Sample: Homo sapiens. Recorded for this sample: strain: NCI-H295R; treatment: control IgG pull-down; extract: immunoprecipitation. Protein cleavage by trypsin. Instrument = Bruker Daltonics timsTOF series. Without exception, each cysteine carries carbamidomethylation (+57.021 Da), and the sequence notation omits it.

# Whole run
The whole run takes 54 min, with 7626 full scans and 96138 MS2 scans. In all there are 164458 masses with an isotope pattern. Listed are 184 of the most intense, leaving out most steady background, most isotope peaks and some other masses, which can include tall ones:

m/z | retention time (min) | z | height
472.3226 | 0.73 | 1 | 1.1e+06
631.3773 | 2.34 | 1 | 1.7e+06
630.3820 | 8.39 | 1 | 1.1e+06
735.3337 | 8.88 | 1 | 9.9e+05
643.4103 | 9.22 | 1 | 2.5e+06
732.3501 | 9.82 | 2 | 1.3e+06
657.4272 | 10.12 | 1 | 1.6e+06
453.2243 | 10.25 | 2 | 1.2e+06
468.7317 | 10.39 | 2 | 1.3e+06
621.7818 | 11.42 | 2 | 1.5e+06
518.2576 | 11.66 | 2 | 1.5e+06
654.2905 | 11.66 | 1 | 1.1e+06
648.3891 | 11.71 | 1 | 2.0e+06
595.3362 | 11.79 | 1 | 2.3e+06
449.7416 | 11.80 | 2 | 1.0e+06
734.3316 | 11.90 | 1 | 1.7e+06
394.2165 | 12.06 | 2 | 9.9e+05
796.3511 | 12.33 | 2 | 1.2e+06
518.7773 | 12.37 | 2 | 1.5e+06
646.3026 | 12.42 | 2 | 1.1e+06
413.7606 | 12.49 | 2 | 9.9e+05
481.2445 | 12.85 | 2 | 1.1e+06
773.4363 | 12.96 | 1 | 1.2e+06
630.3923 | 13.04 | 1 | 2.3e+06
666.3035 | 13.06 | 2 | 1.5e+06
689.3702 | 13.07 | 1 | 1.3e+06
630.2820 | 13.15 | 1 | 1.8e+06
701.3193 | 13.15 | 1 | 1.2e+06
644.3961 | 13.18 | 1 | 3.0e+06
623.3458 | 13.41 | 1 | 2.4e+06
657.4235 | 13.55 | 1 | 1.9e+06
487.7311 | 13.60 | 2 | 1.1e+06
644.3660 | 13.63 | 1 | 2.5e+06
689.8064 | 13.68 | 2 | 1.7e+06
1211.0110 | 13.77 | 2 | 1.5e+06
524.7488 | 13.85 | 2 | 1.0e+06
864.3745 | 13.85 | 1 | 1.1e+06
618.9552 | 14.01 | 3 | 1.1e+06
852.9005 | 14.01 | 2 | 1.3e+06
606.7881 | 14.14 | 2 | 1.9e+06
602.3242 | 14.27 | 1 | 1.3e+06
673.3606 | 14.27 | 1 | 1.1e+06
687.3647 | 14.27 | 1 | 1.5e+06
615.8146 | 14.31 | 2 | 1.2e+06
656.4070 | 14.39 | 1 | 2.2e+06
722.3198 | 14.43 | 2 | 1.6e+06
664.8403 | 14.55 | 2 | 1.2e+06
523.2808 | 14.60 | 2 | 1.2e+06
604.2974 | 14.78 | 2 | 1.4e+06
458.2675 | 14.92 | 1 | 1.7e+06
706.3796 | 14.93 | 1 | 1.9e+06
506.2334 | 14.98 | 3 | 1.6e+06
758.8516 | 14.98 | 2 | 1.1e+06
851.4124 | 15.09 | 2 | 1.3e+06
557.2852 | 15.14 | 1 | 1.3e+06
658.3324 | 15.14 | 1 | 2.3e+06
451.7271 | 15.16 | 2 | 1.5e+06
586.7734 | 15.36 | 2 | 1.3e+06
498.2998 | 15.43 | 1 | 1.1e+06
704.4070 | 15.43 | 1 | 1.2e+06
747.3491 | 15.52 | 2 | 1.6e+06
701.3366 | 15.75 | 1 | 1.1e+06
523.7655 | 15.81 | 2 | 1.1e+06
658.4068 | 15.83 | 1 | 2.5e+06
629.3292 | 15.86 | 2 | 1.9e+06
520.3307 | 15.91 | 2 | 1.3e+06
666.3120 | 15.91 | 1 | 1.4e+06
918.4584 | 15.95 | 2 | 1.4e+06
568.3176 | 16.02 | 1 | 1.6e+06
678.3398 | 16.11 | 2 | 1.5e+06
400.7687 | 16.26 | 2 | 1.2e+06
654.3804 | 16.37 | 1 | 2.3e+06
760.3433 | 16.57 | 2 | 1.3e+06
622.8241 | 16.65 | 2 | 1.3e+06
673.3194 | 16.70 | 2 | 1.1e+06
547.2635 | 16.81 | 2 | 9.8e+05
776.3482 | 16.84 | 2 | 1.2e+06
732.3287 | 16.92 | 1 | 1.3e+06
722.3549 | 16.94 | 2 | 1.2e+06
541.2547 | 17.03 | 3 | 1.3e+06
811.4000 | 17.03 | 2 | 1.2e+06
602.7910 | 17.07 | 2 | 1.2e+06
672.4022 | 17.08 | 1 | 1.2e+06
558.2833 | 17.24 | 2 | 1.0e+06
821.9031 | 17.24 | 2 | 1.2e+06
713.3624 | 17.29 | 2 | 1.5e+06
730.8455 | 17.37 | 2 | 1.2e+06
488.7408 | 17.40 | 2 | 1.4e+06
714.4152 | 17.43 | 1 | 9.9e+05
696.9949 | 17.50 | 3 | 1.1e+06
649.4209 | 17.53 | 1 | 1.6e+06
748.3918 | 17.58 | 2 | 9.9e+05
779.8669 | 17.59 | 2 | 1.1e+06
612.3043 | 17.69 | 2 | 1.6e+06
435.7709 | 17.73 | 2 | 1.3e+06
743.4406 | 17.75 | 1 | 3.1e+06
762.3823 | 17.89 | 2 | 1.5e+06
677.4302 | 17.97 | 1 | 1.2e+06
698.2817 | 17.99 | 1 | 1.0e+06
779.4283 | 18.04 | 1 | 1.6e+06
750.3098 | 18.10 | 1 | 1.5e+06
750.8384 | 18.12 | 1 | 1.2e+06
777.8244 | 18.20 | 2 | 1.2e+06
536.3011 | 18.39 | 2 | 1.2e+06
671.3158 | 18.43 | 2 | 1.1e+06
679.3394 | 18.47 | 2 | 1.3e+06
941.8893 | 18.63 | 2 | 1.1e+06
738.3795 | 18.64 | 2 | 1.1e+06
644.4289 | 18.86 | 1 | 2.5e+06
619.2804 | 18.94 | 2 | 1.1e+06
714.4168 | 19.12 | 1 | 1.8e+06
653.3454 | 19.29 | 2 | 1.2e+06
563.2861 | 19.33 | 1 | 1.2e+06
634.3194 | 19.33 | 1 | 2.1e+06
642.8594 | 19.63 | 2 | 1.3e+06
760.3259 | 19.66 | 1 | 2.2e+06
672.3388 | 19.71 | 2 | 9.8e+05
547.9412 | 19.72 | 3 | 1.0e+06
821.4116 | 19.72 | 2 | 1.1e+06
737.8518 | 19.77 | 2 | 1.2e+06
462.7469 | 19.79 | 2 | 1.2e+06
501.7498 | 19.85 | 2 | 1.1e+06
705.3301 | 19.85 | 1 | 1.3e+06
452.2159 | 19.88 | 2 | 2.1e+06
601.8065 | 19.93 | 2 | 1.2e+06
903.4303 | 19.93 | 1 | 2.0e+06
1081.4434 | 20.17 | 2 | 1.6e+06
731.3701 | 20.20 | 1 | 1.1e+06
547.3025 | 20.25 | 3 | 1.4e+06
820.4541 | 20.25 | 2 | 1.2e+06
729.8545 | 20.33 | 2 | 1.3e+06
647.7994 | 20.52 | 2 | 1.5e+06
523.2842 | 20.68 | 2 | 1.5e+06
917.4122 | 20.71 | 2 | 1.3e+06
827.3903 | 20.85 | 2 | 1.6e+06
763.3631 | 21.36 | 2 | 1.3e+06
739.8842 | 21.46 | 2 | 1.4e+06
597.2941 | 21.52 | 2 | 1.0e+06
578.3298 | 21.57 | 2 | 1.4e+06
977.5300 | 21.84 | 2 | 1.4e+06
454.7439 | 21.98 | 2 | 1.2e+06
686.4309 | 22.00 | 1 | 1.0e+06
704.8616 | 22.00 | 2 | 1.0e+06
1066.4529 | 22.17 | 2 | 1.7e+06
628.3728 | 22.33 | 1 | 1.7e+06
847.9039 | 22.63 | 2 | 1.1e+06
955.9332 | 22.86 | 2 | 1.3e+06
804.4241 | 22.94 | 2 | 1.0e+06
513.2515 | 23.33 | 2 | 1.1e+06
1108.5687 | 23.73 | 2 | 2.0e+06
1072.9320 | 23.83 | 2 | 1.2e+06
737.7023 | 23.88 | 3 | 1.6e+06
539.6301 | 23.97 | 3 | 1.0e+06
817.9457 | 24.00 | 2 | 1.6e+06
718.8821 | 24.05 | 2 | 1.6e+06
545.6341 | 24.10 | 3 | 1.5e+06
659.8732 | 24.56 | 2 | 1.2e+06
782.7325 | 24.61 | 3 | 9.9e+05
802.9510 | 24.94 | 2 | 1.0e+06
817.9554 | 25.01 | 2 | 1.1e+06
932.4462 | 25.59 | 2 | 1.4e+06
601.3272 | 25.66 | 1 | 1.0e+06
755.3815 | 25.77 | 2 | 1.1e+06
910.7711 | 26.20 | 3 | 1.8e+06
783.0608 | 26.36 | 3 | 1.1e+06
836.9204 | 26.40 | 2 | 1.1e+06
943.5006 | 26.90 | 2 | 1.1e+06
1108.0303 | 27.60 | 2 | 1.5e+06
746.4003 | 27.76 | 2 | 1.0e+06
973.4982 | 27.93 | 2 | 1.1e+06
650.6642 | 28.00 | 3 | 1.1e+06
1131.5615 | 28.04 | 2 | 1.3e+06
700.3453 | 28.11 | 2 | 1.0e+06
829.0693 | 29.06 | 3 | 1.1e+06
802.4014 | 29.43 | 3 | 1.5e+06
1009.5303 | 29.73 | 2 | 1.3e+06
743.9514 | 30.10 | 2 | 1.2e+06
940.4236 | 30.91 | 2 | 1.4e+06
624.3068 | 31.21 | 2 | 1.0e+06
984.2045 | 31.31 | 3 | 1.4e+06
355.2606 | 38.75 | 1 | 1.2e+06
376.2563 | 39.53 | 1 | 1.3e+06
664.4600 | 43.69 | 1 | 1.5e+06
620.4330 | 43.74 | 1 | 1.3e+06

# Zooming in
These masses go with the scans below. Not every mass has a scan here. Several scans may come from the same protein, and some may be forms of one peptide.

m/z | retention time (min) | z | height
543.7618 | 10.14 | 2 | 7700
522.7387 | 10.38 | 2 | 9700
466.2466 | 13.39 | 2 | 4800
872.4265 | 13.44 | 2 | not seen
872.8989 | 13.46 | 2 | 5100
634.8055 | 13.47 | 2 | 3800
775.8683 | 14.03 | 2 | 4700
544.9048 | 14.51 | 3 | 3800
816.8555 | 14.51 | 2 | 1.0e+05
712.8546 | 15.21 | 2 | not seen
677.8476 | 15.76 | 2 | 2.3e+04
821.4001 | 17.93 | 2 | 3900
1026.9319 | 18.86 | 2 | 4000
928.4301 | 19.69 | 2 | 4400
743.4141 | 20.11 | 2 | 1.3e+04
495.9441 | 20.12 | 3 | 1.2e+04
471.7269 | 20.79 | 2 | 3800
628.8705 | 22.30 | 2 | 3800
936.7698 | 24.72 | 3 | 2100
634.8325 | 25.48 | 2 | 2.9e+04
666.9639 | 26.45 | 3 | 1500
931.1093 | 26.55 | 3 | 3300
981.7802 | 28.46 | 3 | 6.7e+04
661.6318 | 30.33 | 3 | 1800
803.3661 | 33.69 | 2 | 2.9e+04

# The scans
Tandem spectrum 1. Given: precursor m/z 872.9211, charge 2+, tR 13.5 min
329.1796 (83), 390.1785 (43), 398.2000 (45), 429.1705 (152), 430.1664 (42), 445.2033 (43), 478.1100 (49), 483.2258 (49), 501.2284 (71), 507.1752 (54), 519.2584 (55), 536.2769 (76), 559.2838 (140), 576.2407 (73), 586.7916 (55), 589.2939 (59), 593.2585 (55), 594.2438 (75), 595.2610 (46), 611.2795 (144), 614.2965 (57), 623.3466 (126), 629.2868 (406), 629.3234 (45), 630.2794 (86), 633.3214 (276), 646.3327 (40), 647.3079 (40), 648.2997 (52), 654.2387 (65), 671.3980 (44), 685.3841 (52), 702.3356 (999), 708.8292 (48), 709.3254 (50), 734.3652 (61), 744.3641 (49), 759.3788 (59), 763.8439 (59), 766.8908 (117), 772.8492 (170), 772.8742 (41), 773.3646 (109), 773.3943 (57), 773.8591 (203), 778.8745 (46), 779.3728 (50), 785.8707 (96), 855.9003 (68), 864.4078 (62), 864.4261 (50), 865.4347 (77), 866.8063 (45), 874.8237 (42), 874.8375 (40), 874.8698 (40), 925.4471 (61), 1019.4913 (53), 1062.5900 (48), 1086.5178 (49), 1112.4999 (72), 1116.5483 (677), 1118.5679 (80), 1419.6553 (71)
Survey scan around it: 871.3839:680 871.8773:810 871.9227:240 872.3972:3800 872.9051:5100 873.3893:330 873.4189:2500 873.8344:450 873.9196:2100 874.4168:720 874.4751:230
Assignment: SIQN[Deamidated]GQPPTSTPASSGSK, fairly confident
From: Signal-induced proliferation-associated 1-like protein 3 (SIPA1L3, O60292)
Marked peaks:
1116.5483  y(12)
629.2868  b(6)
633.3214  y(7)
429.1705  internal QN[Deamidated]GQ
611.2795  b(6)-H2O
329.1796  b(3)
536.2769  y(6)
1112.4999  b(11)
501.2284  b(5)
864.4078  prec-NH3²⁺
734.3652  y(8)
763.8439  y(16)-H2O²⁺
614.2965  y(13)-NH3²⁺
1019.4913  y(11)
709.3254  b(7)-NH3
483.2258  b(5)-H2O
708.8292  y(15)²⁺
772.8742  y(16)²⁺

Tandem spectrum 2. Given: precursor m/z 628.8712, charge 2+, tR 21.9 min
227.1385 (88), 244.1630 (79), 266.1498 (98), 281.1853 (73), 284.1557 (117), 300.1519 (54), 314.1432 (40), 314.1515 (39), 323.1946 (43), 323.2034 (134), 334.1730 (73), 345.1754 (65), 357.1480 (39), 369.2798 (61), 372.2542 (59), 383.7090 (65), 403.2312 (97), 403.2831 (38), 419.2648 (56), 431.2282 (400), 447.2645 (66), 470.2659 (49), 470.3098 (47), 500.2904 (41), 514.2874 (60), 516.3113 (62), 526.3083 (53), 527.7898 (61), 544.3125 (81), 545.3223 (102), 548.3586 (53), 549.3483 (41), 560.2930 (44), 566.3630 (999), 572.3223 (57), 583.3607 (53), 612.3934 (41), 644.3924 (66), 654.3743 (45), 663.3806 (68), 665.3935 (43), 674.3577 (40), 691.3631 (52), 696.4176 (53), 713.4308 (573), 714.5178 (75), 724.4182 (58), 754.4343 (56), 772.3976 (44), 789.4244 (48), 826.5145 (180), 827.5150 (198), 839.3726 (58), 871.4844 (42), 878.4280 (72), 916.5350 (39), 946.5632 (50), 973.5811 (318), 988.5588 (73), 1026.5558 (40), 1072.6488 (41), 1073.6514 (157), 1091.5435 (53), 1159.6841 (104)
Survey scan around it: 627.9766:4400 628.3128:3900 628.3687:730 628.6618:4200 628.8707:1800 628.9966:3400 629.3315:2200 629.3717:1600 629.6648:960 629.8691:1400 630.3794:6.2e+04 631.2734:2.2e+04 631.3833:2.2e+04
Assignment: PSVFIFPPKPK, tentative or PSVFLFPPKPK, tentative
Marked peaks (top candidate):
566.3630  y(5)
713.4308  y(6)
431.2282  b(4)
973.5811  y(8)
826.5145  y(7)
323.2034  internal PPK
284.1557  b(3)
1159.6841  y(10)
266.1498  b(3)-H2O
403.2312  a(4)
227.1385  y(2)-NH3
544.3125  b(5)
244.1630  y(2)
334.1730  internal SVF
516.3113  a(5)
372.2542  y(3)
526.3083  b(5)-H2O
1072.6488  y(9)

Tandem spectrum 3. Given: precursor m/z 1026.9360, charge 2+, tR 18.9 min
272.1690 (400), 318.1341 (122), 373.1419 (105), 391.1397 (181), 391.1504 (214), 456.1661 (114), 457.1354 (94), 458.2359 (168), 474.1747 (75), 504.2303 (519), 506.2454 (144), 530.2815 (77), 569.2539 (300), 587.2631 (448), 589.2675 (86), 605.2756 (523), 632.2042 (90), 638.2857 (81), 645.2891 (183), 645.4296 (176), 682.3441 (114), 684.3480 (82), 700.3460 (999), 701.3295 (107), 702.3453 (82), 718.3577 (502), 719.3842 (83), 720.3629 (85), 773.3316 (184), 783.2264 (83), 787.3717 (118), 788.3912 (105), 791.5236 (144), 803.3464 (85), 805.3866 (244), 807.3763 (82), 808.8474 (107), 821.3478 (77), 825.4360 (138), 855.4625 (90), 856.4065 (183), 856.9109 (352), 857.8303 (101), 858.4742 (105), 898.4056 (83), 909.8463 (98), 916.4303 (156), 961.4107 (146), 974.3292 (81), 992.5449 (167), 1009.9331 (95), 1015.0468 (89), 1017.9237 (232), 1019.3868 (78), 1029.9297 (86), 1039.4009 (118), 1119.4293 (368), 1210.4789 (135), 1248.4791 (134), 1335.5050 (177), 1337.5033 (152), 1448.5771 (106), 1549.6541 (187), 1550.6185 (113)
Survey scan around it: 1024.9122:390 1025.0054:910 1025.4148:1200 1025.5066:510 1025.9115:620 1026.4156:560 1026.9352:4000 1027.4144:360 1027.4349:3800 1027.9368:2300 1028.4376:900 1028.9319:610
Assignment: SSSEITLSECDAEDAGEPR, confident
From: Signal-induced proliferation-associated 1-like protein 3 (SIPA1L3, O60292)
Marked peaks:
700.3460  b(7)-H2O
605.2756  b(6)
504.2303  b(5)
718.3577  b(7)
587.2631  b(6)-H2O
272.1690  y(2)
1119.4293  y(10)
805.3866  b(8)
1017.9237  prec-H2O²⁺
391.1504  b(4)
1549.6541  y(14)
773.3316  y(7)
1335.5050  y(12)
458.2359  y(4)
916.4303  b(9)-H2O
1248.4791  y(11)
787.3717  b(8)-H2O
1448.5771  y(13)
373.1419  b(4)-H2O

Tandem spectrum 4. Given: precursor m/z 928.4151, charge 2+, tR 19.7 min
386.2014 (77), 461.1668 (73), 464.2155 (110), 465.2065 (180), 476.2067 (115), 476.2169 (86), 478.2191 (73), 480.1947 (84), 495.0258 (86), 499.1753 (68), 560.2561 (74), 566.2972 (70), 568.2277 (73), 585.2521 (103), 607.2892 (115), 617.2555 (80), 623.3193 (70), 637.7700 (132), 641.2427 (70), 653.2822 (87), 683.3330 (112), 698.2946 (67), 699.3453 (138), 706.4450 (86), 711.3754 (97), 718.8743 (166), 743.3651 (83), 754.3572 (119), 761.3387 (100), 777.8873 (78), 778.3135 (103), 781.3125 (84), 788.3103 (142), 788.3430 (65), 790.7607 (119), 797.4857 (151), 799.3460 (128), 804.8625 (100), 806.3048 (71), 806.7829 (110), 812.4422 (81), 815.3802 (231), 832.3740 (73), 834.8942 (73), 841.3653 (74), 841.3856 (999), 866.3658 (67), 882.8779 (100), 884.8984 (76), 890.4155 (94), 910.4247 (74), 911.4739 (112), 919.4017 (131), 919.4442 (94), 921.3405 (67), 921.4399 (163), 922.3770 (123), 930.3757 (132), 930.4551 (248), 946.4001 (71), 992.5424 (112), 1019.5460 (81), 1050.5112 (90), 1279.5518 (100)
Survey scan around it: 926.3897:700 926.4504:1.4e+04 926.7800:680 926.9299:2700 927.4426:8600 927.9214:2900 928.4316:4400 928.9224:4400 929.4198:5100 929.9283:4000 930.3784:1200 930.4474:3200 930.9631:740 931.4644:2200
Assignment: SSPGFTNDDTASIVSSDR, fairly confident
From: Leucine-rich repeat flightless-interacting protein 2 (LRRFIP2, Q9Y608)
Marked peaks:
841.3856  y(16)²⁺
788.3103  b(8)-H2O
919.4017  prec-H2O²⁺
464.2155  y(4)
1279.5518  y(12)
1050.5112  y(10)
476.2169  b(5)
884.8984  y(17)²⁺
832.3740  y(16)-H2O²⁺
921.3405  b(9)

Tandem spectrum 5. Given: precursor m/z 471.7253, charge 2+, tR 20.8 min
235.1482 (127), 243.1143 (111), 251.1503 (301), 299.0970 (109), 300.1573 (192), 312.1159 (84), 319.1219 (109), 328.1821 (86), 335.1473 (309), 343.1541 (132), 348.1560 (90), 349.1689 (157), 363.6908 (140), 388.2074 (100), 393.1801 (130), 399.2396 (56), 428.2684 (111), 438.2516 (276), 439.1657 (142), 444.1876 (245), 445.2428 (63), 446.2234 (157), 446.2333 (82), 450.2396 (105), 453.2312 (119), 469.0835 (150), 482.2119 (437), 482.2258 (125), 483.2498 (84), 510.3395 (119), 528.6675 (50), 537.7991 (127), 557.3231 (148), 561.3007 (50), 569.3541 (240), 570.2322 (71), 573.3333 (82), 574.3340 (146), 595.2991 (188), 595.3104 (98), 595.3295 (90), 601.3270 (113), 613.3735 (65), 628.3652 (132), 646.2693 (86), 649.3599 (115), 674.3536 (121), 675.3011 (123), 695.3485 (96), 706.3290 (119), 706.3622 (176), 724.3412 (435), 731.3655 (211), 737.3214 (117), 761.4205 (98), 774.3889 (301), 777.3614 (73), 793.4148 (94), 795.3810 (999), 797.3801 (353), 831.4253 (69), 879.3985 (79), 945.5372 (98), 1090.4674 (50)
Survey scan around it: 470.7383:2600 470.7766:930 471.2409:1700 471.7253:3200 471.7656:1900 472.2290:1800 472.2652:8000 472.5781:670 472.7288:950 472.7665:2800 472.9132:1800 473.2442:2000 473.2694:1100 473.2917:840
Assignment: FAEIFCR, confident
From: Signal-induced proliferation-associated 1-like protein 3 (SIPA1L3, O60292)
Marked peaks:
795.3810  y(6)
482.2119  y(3)
724.3412  y(5)
335.1473  y(2)
595.2991  y(4)
706.3290  y(5)-H2O
348.1560  b(3)
777.3614  y(6)-H2O
Probably co-isolated: LVWVPSDK, 2+, precursor 472.26. Ions: y(3) 349.1689, b(3) 399.2396, y(4) 446.2234, y(6) 731.3655

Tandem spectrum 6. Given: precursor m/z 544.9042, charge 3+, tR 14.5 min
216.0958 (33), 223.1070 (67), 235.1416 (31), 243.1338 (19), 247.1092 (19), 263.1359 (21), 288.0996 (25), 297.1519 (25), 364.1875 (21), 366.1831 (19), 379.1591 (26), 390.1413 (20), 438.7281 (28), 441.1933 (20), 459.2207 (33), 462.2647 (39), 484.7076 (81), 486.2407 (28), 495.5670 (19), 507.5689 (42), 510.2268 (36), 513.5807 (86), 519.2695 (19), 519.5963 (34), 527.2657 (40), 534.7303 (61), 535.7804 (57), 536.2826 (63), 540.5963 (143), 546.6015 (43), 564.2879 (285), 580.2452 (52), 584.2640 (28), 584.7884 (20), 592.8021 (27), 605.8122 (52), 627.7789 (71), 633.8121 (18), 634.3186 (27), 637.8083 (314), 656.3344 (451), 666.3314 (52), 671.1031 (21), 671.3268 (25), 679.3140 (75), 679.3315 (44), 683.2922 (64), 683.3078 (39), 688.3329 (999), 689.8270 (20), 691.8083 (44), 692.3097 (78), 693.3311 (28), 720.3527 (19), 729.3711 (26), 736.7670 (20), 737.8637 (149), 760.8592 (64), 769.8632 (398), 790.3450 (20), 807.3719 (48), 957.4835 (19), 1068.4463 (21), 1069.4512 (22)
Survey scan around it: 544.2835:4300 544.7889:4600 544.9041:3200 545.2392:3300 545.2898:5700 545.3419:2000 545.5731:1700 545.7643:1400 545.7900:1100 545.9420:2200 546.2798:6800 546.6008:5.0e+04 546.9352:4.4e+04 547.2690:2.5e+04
Assignment: SYQSVTCQVTHEGH, fairly confident
Marked peaks:
679.3140  y(6)
627.7789  y(11)²⁺
223.1070  a(2)
683.2922  y(12)-NH3²⁺
534.7303  y(9)²⁺
580.2452  y(5)
807.3719  y(7)
691.8083  y(12)²⁺
584.2640  y(10)²⁺
379.1591  b(3)
1069.4512  y(9) 13C
1068.4463  y(9)
790.3450  y(7)-NH3

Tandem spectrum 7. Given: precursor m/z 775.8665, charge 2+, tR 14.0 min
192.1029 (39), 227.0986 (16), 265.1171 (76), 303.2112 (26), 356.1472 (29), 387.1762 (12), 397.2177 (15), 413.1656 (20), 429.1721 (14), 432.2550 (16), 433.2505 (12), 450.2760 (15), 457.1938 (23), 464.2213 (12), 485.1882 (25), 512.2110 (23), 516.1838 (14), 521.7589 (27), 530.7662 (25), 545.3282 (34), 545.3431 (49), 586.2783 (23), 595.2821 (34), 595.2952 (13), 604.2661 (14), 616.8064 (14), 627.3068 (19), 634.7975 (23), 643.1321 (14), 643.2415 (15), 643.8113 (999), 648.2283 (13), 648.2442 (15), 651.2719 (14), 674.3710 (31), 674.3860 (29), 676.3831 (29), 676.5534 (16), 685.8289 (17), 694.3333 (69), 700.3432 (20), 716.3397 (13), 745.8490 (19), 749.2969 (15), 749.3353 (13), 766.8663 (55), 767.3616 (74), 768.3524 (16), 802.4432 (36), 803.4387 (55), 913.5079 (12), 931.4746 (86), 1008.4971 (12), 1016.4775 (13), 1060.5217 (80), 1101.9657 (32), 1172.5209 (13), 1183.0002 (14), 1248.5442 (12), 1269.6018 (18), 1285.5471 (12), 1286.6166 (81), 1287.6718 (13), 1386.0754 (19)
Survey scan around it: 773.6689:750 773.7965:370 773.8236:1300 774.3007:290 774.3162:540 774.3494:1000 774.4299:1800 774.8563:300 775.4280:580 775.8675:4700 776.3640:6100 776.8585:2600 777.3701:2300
Assignment: YTPEEEQELEKR, confident
From: Protein ITPRID2 (ITPRID2, P28290)
Marked peaks:
643.8113  y(10)²⁺
931.4746  y(7)
1286.6166  y(10)
1060.5217  y(8)
265.1171  b(2)
767.3616  prec-NH3²⁺
694.3333  y(11)²⁺
766.8663  prec-H2O²⁺
545.3431  y(4)
802.4432  y(6)
595.2821  y(9)²⁺
674.3860  y(5)
521.7589  y(8)-H2O²⁺
303.2112  y(2)
530.7662  y(8)²⁺
485.1882  internal PEEE
457.1938  internal TPEE
634.7975  y(10)-H2O²⁺
586.2783  y(9)-H2O²⁺
1269.6018  y(10)-NH3
685.8289  y(11)-NH3²⁺
432.2550  y(3)
749.2969  b(6)
1172.5209  y(9)-NH3
1248.5442  b(10)

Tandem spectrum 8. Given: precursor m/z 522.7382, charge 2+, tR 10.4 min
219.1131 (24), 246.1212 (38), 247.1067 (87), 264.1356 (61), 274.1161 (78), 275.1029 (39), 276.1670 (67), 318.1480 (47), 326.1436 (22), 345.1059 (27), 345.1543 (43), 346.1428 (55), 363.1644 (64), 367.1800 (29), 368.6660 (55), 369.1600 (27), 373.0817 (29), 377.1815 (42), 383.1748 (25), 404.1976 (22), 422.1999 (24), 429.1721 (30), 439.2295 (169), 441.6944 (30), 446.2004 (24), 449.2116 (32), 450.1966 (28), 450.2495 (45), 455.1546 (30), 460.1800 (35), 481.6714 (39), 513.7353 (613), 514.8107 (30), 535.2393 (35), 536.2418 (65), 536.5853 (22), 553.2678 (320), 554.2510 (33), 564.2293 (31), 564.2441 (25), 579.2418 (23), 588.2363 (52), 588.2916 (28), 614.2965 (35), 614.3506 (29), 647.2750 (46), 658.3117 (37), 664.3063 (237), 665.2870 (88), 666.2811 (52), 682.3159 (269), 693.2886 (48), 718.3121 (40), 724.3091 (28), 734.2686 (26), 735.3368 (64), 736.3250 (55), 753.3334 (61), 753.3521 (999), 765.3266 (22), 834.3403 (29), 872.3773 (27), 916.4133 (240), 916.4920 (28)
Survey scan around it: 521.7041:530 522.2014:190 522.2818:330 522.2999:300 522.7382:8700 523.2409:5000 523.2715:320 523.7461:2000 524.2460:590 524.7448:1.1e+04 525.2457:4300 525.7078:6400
Assignment: QYAENYTR, confident
From: Leucine-rich repeat flightless-interacting protein 2 (LRRFIP2, Q9Y608)
Marked peaks:
753.3521  y(6)
513.7353  prec-H2O²⁺
553.2678  y(4)
682.3159  y(5)
916.4133  y(7)
664.3063  y(5)-H2O
439.2295  y(3)
665.2870  y(5)-NH3
274.1161  b(2)-H2O
276.1670  y(2)
536.2418  y(4)-NH3
363.1644  b(3)
735.3368  y(6)-H2O
264.1356  a(2)
346.1428  b(3)-NH3
368.6660  y(6)-NH3²⁺
736.3250  y(6)-NH3
588.2363  b(5)-H2O
345.1543  b(3)-H2O
377.1815  y(6)²⁺
275.1029  b(2)-NH3
450.1966  y(7)-NH3²⁺
422.1999  y(3)-NH3

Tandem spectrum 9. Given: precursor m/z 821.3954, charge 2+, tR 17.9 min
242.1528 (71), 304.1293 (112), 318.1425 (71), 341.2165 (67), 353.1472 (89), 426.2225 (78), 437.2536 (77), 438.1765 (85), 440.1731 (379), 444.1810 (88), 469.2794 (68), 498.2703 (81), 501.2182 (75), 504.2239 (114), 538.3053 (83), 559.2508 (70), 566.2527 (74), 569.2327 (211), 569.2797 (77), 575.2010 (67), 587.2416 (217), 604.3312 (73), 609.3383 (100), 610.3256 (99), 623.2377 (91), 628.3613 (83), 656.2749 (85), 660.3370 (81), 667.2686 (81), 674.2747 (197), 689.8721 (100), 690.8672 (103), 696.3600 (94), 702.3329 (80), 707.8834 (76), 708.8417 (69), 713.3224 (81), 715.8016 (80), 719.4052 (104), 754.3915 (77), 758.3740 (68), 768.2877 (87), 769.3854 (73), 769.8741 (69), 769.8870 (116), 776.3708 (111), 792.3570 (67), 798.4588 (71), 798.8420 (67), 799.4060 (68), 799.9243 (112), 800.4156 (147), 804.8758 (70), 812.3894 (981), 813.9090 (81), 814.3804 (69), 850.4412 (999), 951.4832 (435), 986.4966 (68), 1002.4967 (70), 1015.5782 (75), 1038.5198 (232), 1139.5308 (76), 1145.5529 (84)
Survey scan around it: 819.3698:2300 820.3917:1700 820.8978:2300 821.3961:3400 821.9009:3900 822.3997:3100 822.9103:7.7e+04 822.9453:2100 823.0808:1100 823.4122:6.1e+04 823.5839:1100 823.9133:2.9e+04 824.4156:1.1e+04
Assignment: QPSGSFSTPGSATYVR, confident
From: Signal-induced proliferation-associated 1-like protein 3 (SIPA1L3, O60292)
Marked peaks:
850.4412  y(8)
812.3894  prec-H2O²⁺
951.4832  y(9)
440.1731  b(5)-NH3
1038.5198  y(10)
587.2416  b(6)-NH3
674.2747  b(7)-NH3
609.3383  y(5)
696.3600  y(6)
353.1472  b(4)-NH3
538.3053  y(4)
437.2536  y(3)
708.8417  y(14)²⁺
792.3570  b(8)

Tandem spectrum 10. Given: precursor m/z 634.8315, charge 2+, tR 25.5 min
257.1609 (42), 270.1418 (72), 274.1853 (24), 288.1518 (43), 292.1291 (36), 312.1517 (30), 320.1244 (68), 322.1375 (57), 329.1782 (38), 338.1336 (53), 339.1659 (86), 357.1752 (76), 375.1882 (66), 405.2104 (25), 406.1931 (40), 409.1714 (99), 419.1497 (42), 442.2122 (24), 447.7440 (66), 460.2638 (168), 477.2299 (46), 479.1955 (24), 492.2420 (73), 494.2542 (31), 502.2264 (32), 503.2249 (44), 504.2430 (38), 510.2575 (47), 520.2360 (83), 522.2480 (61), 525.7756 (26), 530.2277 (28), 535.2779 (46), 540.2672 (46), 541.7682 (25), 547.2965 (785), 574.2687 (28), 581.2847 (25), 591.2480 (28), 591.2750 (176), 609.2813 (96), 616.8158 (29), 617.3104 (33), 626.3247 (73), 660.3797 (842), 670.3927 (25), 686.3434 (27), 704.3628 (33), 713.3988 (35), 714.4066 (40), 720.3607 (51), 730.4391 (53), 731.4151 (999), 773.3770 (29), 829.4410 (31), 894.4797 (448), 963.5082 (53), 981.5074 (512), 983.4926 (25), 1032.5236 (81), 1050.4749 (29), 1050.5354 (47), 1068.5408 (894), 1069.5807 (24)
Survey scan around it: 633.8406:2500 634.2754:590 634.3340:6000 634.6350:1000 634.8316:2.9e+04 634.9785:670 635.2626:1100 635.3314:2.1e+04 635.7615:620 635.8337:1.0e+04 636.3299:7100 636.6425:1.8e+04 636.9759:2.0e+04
Assignment: SLSSYTVAWVR, confident
Marked peaks:
731.4151  y(6)
1068.5408  y(9)
981.5074  y(8)
894.4797  y(7)
460.2638  y(3)
520.2360  b(5)-H2O
357.1752  b(4)-H2O
626.3247  prec-NH3²⁺
270.1418  b(3)-H2O
320.1244  internal SSY-H2O
375.1882  b(4)
447.7440  y(7)²⁺
338.1336  internal SSY
963.5082  y(8)-H2O
720.3607  b(7)-H2O
1050.5354  y(9)-H2O
288.1518  b(3)
257.1609  y(2)-NH3
713.3988  y(6)-H2O
525.7756  y(9)-H2O²⁺
274.1853  y(2)

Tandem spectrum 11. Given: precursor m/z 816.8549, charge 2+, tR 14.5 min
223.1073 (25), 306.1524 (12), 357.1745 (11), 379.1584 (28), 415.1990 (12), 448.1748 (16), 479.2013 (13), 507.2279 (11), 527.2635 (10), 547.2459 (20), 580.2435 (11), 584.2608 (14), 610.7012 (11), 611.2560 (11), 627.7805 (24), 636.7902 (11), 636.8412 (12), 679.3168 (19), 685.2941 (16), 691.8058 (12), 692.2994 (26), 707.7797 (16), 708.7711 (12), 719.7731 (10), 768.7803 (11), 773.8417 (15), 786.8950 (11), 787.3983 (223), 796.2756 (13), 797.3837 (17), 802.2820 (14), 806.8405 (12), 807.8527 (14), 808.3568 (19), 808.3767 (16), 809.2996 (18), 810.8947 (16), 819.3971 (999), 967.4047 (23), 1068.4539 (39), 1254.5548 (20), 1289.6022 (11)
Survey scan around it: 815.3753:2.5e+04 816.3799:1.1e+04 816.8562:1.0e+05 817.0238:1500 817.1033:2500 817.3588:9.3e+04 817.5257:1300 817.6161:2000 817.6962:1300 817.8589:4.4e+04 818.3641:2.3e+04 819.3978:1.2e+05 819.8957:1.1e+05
Same neutral mass as scan 6, in a different charge state and at about the same time. The peaks in common include scan 6's b(3), y(5), y(6), y(9), y(10)²⁺, y(11)²⁺ and y(12)²⁺.
Assignment: SYQSVTCQVTHEGH, confident
Marked peaks:
1068.4539  y(9)
379.1584  b(3)
223.1073  a(2)
627.7805  y(11)²⁺
967.4047  y(8)
1254.5548  y(11)
547.2459  b(5)-H2O
679.3168  y(6)
808.3568  prec-H2O²⁺ 13C
807.8527  prec-H2O²⁺
584.2608  y(10)²⁺
479.2013  y(4)
691.8058  y(12)²⁺
580.2435  y(5)

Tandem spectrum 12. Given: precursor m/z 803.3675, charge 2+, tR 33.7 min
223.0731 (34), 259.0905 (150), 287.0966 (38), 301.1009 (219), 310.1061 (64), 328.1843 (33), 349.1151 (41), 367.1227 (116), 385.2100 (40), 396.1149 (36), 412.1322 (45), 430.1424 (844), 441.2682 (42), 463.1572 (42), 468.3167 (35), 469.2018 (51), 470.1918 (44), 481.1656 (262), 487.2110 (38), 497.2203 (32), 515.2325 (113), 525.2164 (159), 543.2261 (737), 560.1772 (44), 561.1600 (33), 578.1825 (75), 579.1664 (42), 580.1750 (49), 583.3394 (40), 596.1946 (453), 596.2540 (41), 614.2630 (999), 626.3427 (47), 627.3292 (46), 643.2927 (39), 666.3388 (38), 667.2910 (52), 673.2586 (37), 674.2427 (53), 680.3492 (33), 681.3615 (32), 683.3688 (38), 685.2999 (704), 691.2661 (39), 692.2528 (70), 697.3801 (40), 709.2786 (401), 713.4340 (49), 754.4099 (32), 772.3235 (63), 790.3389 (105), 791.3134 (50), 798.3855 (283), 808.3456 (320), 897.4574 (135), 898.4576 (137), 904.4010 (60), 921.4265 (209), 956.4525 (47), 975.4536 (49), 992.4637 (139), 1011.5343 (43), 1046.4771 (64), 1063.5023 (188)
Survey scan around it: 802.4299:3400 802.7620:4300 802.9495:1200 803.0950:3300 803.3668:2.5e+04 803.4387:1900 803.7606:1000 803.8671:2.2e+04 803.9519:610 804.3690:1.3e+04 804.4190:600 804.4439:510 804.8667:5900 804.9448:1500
Assignment: CAEVGPALCRGMER, tentative
From: Intestine-specific homeobox (ISX, Q2M1V0), if the peptide is right
Marked peaks:
614.2630  b(6)
685.2999  b(7)
808.3456  y(6)
798.3855  b(8)
921.4265  y(7)
992.4637  y(8)
790.3389  y(6)-H2O
904.4010  y(7)-NH3
667.2910  b(7)-H2O
791.3134  y(6)-NH3
975.4536  y(8)-NH3
596.2540  b(6)-H2O

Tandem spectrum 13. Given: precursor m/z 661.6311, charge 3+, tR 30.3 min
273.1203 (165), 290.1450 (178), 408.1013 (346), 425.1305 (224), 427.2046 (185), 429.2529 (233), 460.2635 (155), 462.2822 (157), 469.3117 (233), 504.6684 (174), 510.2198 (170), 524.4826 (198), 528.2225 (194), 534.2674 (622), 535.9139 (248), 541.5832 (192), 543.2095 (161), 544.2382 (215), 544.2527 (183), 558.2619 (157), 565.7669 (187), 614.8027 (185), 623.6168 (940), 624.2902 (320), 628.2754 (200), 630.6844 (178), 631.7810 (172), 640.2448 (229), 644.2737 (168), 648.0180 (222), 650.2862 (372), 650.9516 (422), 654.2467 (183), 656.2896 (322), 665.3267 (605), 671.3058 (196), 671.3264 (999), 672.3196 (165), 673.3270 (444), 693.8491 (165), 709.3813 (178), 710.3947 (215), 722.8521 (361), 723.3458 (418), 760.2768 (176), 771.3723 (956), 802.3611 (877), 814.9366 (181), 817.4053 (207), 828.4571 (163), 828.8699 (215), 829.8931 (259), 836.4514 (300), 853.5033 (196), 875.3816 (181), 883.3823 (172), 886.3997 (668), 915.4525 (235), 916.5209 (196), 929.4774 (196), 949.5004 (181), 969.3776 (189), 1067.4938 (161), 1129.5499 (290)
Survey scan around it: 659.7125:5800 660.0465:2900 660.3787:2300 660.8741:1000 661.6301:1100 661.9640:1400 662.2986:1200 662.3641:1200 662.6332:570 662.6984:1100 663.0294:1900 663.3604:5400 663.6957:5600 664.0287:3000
Assignment: NPDDPDTVDVIMHMLDR, confident
From: Filaggrin-2 (FLG2, Q5D862), a common contaminant
Marked peaks:
671.3264  y(5)
771.3723  y(13)²⁺
623.6168  y(16)³⁺
802.3611  y(6)
886.3997  y(15)²⁺
534.2674  y(4)
665.3267  y(11)²⁺
722.8521  y(12)²⁺
1129.5499  y(9)
915.4525  y(7)
425.1305  b(4)-NH3
969.3776  b(9)
614.8027  y(10)²⁺
290.1450  y(2)
273.1203  y(2)-NH3

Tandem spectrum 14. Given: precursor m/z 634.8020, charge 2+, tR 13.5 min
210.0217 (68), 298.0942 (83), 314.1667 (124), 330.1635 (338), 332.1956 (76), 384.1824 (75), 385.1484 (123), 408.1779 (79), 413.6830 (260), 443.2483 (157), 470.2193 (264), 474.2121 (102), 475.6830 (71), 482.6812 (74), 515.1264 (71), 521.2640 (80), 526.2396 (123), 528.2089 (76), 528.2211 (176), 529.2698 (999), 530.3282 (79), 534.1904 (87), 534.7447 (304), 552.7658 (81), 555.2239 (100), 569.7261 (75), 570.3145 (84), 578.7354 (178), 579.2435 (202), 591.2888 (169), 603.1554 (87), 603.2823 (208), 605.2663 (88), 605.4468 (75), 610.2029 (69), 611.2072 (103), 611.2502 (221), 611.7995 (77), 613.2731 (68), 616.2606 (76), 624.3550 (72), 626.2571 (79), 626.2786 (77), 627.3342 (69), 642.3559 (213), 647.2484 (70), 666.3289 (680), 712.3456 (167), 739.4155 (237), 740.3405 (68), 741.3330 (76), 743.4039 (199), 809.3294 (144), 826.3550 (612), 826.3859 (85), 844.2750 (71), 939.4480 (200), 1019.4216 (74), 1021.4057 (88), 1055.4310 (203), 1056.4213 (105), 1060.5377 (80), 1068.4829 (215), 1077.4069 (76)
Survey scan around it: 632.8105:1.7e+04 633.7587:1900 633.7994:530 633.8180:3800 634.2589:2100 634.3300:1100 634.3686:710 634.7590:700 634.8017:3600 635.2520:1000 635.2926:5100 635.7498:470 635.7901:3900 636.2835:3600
Assignment: SLEICHPQER, confident
From: Acyl-coenzyme A thioesterase 9, mitochondrial (ACOT9, Q9Y305)
Marked peaks:
529.2698  y(4)
666.3289  y(5)
826.3550  y(6)
330.1635  b(3)
534.7447  y(8)²⁺
470.2193  y(7)²⁺
413.6830  y(6)²⁺
1068.4829  y(8)
603.2823  b(5)
939.4480  y(7)
591.2888  y(9)²⁺
712.3456  a(6)
443.2483  b(4)
809.3294  y(6)-NH3
526.2396  y(8)-NH3²⁺
298.0942  internal CH
740.3405  b(6)

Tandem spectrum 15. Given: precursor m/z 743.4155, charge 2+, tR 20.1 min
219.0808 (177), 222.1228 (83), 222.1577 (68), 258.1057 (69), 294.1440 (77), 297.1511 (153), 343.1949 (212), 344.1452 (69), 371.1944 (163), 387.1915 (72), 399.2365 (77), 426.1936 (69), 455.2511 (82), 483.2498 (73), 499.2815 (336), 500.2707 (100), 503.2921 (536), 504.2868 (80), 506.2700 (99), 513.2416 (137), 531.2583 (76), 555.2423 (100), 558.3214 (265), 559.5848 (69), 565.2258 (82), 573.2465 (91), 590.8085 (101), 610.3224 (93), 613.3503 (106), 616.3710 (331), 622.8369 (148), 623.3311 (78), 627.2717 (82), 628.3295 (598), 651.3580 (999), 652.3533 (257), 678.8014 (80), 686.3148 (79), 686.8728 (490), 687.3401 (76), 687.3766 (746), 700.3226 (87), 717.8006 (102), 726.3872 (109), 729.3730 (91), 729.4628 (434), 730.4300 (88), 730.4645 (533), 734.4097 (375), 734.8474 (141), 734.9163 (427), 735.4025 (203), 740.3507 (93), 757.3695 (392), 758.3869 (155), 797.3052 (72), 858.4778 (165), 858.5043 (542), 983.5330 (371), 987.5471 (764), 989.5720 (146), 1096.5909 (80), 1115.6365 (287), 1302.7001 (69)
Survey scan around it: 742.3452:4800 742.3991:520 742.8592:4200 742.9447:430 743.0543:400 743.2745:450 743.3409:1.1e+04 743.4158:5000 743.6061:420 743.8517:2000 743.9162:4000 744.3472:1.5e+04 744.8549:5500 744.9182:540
Assignment: LAGEKEELLSQIR, confident
From: Leucine-rich repeat flightless-interacting protein 2 (LRRFIP2, Q9Y608)
Marked peaks:
651.3580  y(11)²⁺
987.5471  y(8)
687.3766  y(12)²⁺ 13C
628.3295  b(6)
858.5043  y(7)
503.2921  y(4)
686.8728  y(12)²⁺
729.4628  y(6)
734.9163  prec-NH3²⁺
757.3695  b(7)
734.4097  prec-H2O²⁺
983.5330  b(9)
499.2815  b(5)
616.3710  y(5)
1115.6365  y(9)
558.3214  y(9)²⁺
343.1949  a(4)
371.1944  b(4)
622.8369  y(10)²⁺
590.8085  b(11)-H2O²⁺
500.2707  internal KEEL
610.3224  b(6)-H2O
740.3507  b(7)-NH3
729.3730  a(7)
399.2365  y(3)-NH3
258.1057  internal AGE

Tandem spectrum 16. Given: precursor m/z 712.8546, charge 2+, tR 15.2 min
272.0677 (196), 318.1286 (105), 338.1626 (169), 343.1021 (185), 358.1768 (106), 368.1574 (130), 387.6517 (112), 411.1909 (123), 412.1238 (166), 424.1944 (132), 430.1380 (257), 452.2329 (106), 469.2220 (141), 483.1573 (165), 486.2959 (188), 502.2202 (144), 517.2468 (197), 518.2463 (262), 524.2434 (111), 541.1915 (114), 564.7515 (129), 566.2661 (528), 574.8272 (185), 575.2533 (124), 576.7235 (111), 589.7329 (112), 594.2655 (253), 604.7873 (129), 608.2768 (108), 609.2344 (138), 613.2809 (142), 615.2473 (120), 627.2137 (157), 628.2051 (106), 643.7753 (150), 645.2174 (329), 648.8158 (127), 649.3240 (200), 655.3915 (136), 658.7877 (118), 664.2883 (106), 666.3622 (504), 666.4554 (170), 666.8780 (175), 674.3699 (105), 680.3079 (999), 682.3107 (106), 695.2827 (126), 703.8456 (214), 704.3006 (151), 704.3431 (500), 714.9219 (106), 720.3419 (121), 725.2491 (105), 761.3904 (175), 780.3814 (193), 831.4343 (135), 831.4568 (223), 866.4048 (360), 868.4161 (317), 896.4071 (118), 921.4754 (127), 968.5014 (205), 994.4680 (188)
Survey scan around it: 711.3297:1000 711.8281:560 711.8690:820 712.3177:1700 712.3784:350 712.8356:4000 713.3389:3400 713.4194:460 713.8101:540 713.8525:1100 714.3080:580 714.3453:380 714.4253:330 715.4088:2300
Assignment: AGAEQHSAGAIAWR, tentative
From: Signal-induced proliferation-associated 1-like protein 3 (SIPA1L3, O60292), if the peptide is right
Marked peaks:
566.2661  a(6)
704.3431  prec-NH3²⁺
594.2655  b(6)
831.4568  y(8)
703.8456  prec-H2O²⁺
968.5014  y(9)
368.1574  b(8)-NH3²⁺
604.7873  y(11)-NH3²⁺
648.8158  y(12)²⁺
524.2434  b(12)-NH3²⁺

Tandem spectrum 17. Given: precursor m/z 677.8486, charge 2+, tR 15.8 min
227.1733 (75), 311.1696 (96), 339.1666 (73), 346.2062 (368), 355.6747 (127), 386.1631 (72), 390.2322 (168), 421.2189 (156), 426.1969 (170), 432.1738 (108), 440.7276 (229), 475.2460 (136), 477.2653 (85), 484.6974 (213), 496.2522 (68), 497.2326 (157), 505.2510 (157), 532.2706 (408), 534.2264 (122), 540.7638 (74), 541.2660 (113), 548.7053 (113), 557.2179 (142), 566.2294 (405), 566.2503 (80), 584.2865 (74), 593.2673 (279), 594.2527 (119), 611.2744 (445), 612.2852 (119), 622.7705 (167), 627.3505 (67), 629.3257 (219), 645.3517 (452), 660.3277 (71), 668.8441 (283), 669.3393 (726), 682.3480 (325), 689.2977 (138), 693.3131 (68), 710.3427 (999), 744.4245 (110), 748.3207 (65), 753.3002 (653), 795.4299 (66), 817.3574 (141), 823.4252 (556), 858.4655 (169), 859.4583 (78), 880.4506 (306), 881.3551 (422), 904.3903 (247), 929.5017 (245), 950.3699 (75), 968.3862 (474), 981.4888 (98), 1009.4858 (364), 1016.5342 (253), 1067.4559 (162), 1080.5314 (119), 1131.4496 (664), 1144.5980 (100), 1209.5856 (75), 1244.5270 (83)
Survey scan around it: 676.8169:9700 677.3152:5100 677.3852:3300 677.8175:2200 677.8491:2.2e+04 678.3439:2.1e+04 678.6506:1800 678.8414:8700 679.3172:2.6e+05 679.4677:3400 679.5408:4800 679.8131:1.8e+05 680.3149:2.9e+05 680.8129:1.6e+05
Assignment: unidentified

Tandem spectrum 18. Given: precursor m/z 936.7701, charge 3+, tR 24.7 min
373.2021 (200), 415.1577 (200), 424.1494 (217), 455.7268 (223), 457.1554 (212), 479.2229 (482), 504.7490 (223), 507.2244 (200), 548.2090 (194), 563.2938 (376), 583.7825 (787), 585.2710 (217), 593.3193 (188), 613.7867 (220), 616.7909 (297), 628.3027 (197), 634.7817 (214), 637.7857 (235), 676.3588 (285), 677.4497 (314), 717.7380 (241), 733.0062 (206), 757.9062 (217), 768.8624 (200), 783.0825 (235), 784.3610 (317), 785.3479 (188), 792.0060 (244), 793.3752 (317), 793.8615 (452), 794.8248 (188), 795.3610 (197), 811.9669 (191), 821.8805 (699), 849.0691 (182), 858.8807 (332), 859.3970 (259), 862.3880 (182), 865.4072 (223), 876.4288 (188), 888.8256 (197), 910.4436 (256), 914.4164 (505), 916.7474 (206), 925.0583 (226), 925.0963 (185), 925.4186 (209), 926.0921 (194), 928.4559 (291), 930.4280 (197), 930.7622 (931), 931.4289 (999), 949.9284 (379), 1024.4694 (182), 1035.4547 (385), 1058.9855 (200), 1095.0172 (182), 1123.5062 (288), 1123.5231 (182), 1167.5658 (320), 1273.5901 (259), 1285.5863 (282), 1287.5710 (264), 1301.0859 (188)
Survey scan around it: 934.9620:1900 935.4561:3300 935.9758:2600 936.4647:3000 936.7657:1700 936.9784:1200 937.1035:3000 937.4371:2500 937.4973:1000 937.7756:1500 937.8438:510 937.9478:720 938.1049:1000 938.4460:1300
Assignment: not identified

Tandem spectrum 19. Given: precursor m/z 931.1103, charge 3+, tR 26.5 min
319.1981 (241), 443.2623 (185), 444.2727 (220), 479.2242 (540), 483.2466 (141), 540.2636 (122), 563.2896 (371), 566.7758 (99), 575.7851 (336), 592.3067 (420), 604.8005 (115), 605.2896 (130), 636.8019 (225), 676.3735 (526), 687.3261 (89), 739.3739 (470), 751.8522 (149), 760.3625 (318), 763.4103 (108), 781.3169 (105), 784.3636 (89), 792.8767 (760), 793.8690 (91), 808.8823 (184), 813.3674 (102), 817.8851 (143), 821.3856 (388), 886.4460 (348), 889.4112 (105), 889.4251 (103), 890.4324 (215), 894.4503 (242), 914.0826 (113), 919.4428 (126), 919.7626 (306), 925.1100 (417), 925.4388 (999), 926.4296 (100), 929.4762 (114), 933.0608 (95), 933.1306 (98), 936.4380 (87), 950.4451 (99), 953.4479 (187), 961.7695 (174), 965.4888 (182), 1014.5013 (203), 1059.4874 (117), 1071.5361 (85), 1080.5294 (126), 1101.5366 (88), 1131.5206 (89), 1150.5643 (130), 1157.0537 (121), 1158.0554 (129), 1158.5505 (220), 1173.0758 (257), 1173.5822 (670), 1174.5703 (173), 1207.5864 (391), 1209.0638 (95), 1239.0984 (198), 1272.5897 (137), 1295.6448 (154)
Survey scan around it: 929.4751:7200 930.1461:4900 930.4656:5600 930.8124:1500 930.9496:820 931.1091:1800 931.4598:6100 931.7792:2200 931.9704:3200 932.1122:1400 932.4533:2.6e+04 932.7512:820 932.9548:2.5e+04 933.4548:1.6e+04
Assignment: HTGPGILSMANAGPNTNGSQFFICTAK, confident
From: Peptidyl-prolyl cis-trans isomerase A (PPIA, P62937)
Marked peaks:
925.4388  prec-NH3³⁺
792.8767  y(14)²⁺
479.2242  y(4)
676.3735  b(7)
739.3739  y(6)
592.3067  y(5)
925.1100  prec-H2O³⁺
1207.5864  b(13)
821.3856  y(15)²⁺
563.2896  b(6)
886.4460  y(7)
575.7851  b(12)²⁺
760.3625  b(16)²⁺
894.4503  b(9)
319.1981  y(3)
636.8019  y(11)²⁺
1158.5505  y(10)
1014.5013  y(8)
953.4479  b(20)²⁺
808.8823  b(17)-NH3²⁺
965.4888  b(10)
751.8522  b(16)-NH3²⁺
483.2466  b(10)²⁺
1272.5897  y(11)
1150.5643  b(12)
540.2636  b(11)²⁺
1157.0537  b(23)²⁺
763.4103  b(8)
889.4112  b(19)²⁺
566.7758  b(12)-H2O²⁺
687.3261  y(12)²⁺
784.3636  y(14)-NH3²⁺
1101.5366  y(9)

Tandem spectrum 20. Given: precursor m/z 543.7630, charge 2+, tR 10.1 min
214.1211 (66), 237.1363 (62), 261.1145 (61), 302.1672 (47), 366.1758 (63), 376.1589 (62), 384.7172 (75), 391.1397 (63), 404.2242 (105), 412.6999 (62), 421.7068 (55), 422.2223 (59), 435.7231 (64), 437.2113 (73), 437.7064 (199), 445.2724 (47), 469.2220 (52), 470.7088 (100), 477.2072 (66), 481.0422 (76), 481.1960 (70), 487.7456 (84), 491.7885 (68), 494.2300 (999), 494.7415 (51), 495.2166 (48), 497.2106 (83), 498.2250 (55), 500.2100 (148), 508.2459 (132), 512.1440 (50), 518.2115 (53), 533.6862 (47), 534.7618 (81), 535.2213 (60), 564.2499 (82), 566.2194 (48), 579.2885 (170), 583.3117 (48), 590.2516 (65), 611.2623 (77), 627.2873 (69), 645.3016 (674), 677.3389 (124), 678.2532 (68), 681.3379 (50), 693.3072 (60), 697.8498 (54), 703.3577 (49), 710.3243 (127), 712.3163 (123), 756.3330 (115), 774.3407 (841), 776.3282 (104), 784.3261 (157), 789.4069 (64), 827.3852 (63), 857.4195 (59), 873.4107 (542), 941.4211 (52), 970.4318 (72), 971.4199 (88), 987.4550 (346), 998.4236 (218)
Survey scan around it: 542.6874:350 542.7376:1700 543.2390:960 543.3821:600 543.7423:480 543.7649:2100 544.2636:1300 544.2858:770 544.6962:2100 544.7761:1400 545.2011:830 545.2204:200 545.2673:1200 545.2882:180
Assignment: VNVEHMTEK, confident
From: ATP-dependent 6-phosphofructokinase, liver type (PFKL, P17858)
Marked peaks:
494.2300  y(8)²⁺
774.3407  y(6)
645.3016  y(5)
873.4107  y(7)
987.4550  y(8)
579.2885  b(5)
508.2459  y(4)
710.3243  b(6)
756.3330  y(6)-H2O
470.7088  b(8)²⁺
534.7618  prec-H2O²⁺
437.2113  y(7)²⁺
970.4318  y(8)-NH3
627.2873  y(5)-H2O
214.1211  b(2)
366.1758  internal VEH
693.3072  b(6)-NH3

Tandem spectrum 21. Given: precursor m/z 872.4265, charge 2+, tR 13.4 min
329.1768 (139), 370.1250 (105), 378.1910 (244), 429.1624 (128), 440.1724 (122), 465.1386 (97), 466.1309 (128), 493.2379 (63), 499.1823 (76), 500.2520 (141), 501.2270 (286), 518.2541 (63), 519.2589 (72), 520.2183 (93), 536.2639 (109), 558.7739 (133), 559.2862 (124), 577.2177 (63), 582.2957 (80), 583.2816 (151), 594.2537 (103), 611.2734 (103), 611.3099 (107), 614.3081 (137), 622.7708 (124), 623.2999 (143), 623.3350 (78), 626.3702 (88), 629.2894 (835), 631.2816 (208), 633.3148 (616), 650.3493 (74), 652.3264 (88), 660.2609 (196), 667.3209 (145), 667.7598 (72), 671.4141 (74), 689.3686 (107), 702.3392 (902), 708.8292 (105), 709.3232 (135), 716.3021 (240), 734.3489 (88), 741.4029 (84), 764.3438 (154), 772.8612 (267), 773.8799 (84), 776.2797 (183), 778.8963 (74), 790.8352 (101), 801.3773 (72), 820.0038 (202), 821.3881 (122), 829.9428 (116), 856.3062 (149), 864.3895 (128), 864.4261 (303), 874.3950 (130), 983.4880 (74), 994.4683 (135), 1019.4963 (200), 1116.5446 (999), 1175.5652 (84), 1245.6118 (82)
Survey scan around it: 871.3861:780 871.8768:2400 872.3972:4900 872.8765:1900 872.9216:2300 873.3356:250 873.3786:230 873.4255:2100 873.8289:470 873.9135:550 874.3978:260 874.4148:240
Against scan 1, the neutral mass is about 0.99 Da lighter. The peaks in common include scan 1's b(3), y(6), y(7), y(8), y(11) and y(12). Shifted by that mass: scan 1's b(5) to 500.2520.
Assignment: SIQNGQPPTSTPASSGSK, fairly confident
From: Signal-induced proliferation-associated 1-like protein 3 (SIPA1L3, O60292)
Marked peaks:
1116.5446  y(12)
633.3148  y(7)
378.1910  y(4)
1019.4963  y(11)
500.2520  b(5)
329.1768  b(3)
614.3081  y(13)-NH3²⁺
558.7739  y(12)²⁺
821.3881  y(9)
536.2639  y(6)
611.2734  b(6)-NH3
734.3489  y(8)
518.2541  y(6)-H2O

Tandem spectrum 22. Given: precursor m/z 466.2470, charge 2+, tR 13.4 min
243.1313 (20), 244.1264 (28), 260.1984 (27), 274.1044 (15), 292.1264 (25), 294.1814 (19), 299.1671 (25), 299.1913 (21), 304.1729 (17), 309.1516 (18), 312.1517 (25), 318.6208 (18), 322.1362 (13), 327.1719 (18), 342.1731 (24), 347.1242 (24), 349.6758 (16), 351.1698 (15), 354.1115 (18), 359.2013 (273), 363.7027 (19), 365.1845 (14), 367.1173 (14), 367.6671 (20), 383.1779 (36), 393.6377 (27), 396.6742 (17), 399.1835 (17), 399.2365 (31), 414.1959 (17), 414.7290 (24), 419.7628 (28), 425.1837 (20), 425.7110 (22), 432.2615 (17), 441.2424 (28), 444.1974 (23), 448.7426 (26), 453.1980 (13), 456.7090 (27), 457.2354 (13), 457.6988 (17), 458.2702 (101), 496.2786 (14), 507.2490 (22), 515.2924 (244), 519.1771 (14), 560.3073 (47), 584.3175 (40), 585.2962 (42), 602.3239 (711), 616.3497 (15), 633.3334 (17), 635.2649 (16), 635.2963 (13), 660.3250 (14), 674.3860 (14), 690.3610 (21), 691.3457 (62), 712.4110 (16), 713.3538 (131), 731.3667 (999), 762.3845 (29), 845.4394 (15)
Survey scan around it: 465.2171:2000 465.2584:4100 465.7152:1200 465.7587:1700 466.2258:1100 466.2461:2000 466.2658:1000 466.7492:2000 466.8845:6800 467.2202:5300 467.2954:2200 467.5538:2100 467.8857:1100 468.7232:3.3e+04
Assignment: EVTSGVSPR, confident
From: Arginine-hydroxylase NDUFAF5, mitochondrial (NDUFAF5, Q5TEU4)
Marked peaks:
602.3239  y(6)
359.2013  y(3)
515.2924  y(5)
458.2702  y(4)
585.2962  y(6)-NH3
584.3175  y(6)-H2O
244.1264  internal SGV
441.2424  y(4)-NH3
312.1517  b(3)-H2O
342.1731  y(3)-NH3
399.1835  b(4)-H2O
457.2354  prec-H2O²⁺

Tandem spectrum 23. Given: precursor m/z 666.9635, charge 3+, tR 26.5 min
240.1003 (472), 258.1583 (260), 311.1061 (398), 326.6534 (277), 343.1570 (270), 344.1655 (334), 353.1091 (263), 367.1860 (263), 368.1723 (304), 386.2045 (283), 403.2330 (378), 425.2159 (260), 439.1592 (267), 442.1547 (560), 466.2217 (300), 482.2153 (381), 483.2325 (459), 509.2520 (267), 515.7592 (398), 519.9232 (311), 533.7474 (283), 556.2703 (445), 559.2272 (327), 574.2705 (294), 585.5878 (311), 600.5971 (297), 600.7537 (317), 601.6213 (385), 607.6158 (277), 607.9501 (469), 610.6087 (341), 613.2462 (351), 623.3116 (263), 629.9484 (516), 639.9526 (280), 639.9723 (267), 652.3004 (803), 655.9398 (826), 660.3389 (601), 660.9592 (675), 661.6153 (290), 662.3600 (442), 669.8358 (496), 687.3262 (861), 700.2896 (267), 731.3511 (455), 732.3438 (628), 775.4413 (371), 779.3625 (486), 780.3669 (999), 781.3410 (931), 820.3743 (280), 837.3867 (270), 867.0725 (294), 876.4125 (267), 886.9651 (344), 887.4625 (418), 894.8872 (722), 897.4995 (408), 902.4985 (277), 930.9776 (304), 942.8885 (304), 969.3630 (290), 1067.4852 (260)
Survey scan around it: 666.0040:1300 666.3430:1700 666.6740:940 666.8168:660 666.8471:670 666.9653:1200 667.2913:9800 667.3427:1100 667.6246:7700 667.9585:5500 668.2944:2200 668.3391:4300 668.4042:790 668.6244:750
Relative to scan 13, this peptide measures about 16.00 Da heavier. Recurring here: that scan's b(9). Shifted by that mass, divided by the ion's charge: scan 13's y(5) to 687.3262, y(13)²⁺ to 779.3625.
Assignment: NPDDPDTVDVIMHM[Oxidation]LDR, fairly confident
From: Filaggrin-2 (FLG2, Q5D862), a common contaminant
Marked peaks:
687.3262  y(5)
660.9592  prec-H2O³⁺
442.1547  b(4)
779.3625  y(13)²⁺
515.7592  y(8)²⁺
403.2330  y(3)
344.1655  y(5)²⁺
466.2217  y(7)²⁺
969.3630  b(9)
386.2045  y(3)-NH3

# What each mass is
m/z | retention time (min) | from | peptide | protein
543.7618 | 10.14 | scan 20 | VNVEHMTEK | PFKL
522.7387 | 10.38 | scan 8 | QYAENYTR | LRRFIP2
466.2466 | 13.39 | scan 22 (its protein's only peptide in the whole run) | EVTSGVSPR | NDUFAF5 (rests on one peptide)
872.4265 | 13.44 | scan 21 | SIQNGQPPTSTPASSGSK | SIPA1L3
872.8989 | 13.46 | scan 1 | SIQN[Deamidated]GQPPTSTPASSGSK | SIPA1L3
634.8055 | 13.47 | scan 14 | SLEICHPQER | ACOT9
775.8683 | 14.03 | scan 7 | YTPEEEQELEKR | ITPRID2
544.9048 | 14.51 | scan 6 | SYQSVTCQVTHEGH | -
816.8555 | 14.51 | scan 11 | SYQSVTCQVTHEGH | -
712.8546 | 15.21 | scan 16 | AGAEQHSAGAIAWR (uncertain) | SIPA1L3, if the peptide is right
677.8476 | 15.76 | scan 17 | unassigned | -
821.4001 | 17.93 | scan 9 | QPSGSFSTPGSATYVR | SIPA1L3
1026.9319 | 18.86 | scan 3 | SSSEITLSECDAEDAGEPR | SIPA1L3
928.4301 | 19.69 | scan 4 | SSPGFTNDDTASIVSSDR | LRRFIP2
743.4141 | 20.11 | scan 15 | LAGEKEELLSQIR | LRRFIP2
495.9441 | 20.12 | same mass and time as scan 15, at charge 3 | LAGEKEELLSQIR | LRRFIP2
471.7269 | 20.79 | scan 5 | FAEIFCR | SIPA1L3
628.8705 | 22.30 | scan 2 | PSVFIFPPKPK (I or L uncertain) | -
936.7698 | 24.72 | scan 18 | unassigned | -
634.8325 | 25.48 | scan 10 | SLSSYTVAWVR | -
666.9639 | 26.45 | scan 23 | NPDDPDTVDVIMHM[Oxidation]LDR | FLG2, a contaminant
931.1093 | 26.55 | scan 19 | HTGPGILSMANAGPNTNGSQFFICTAK | PPIA
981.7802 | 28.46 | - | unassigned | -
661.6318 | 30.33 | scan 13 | NPDDPDTVDVIMHMLDR | FLG2, a contaminant
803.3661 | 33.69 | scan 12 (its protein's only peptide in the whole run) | CAEVGPALCRGMER (uncertain) | ISX, if the peptide is right (rests on one peptide)

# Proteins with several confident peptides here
- Scans 1, 3, 5, 9 and 21: 4 peptides of Signal-induced proliferation-associated 1-like protein 3 (SIPA1L3, O60292). These scans cover residues 119-136, 170-188, 1156-1171 and 1770-1776 of its 1781 residues. Scan 16 may belong here too.
- Scans 4, 8 and 15: 3 peptides of Leucine-rich repeat flightless-interacting protein 2 (LRRFIP2, Q9Y608). These scans cover residues 235-252, 299-306 and 573-585 of its 721 residues.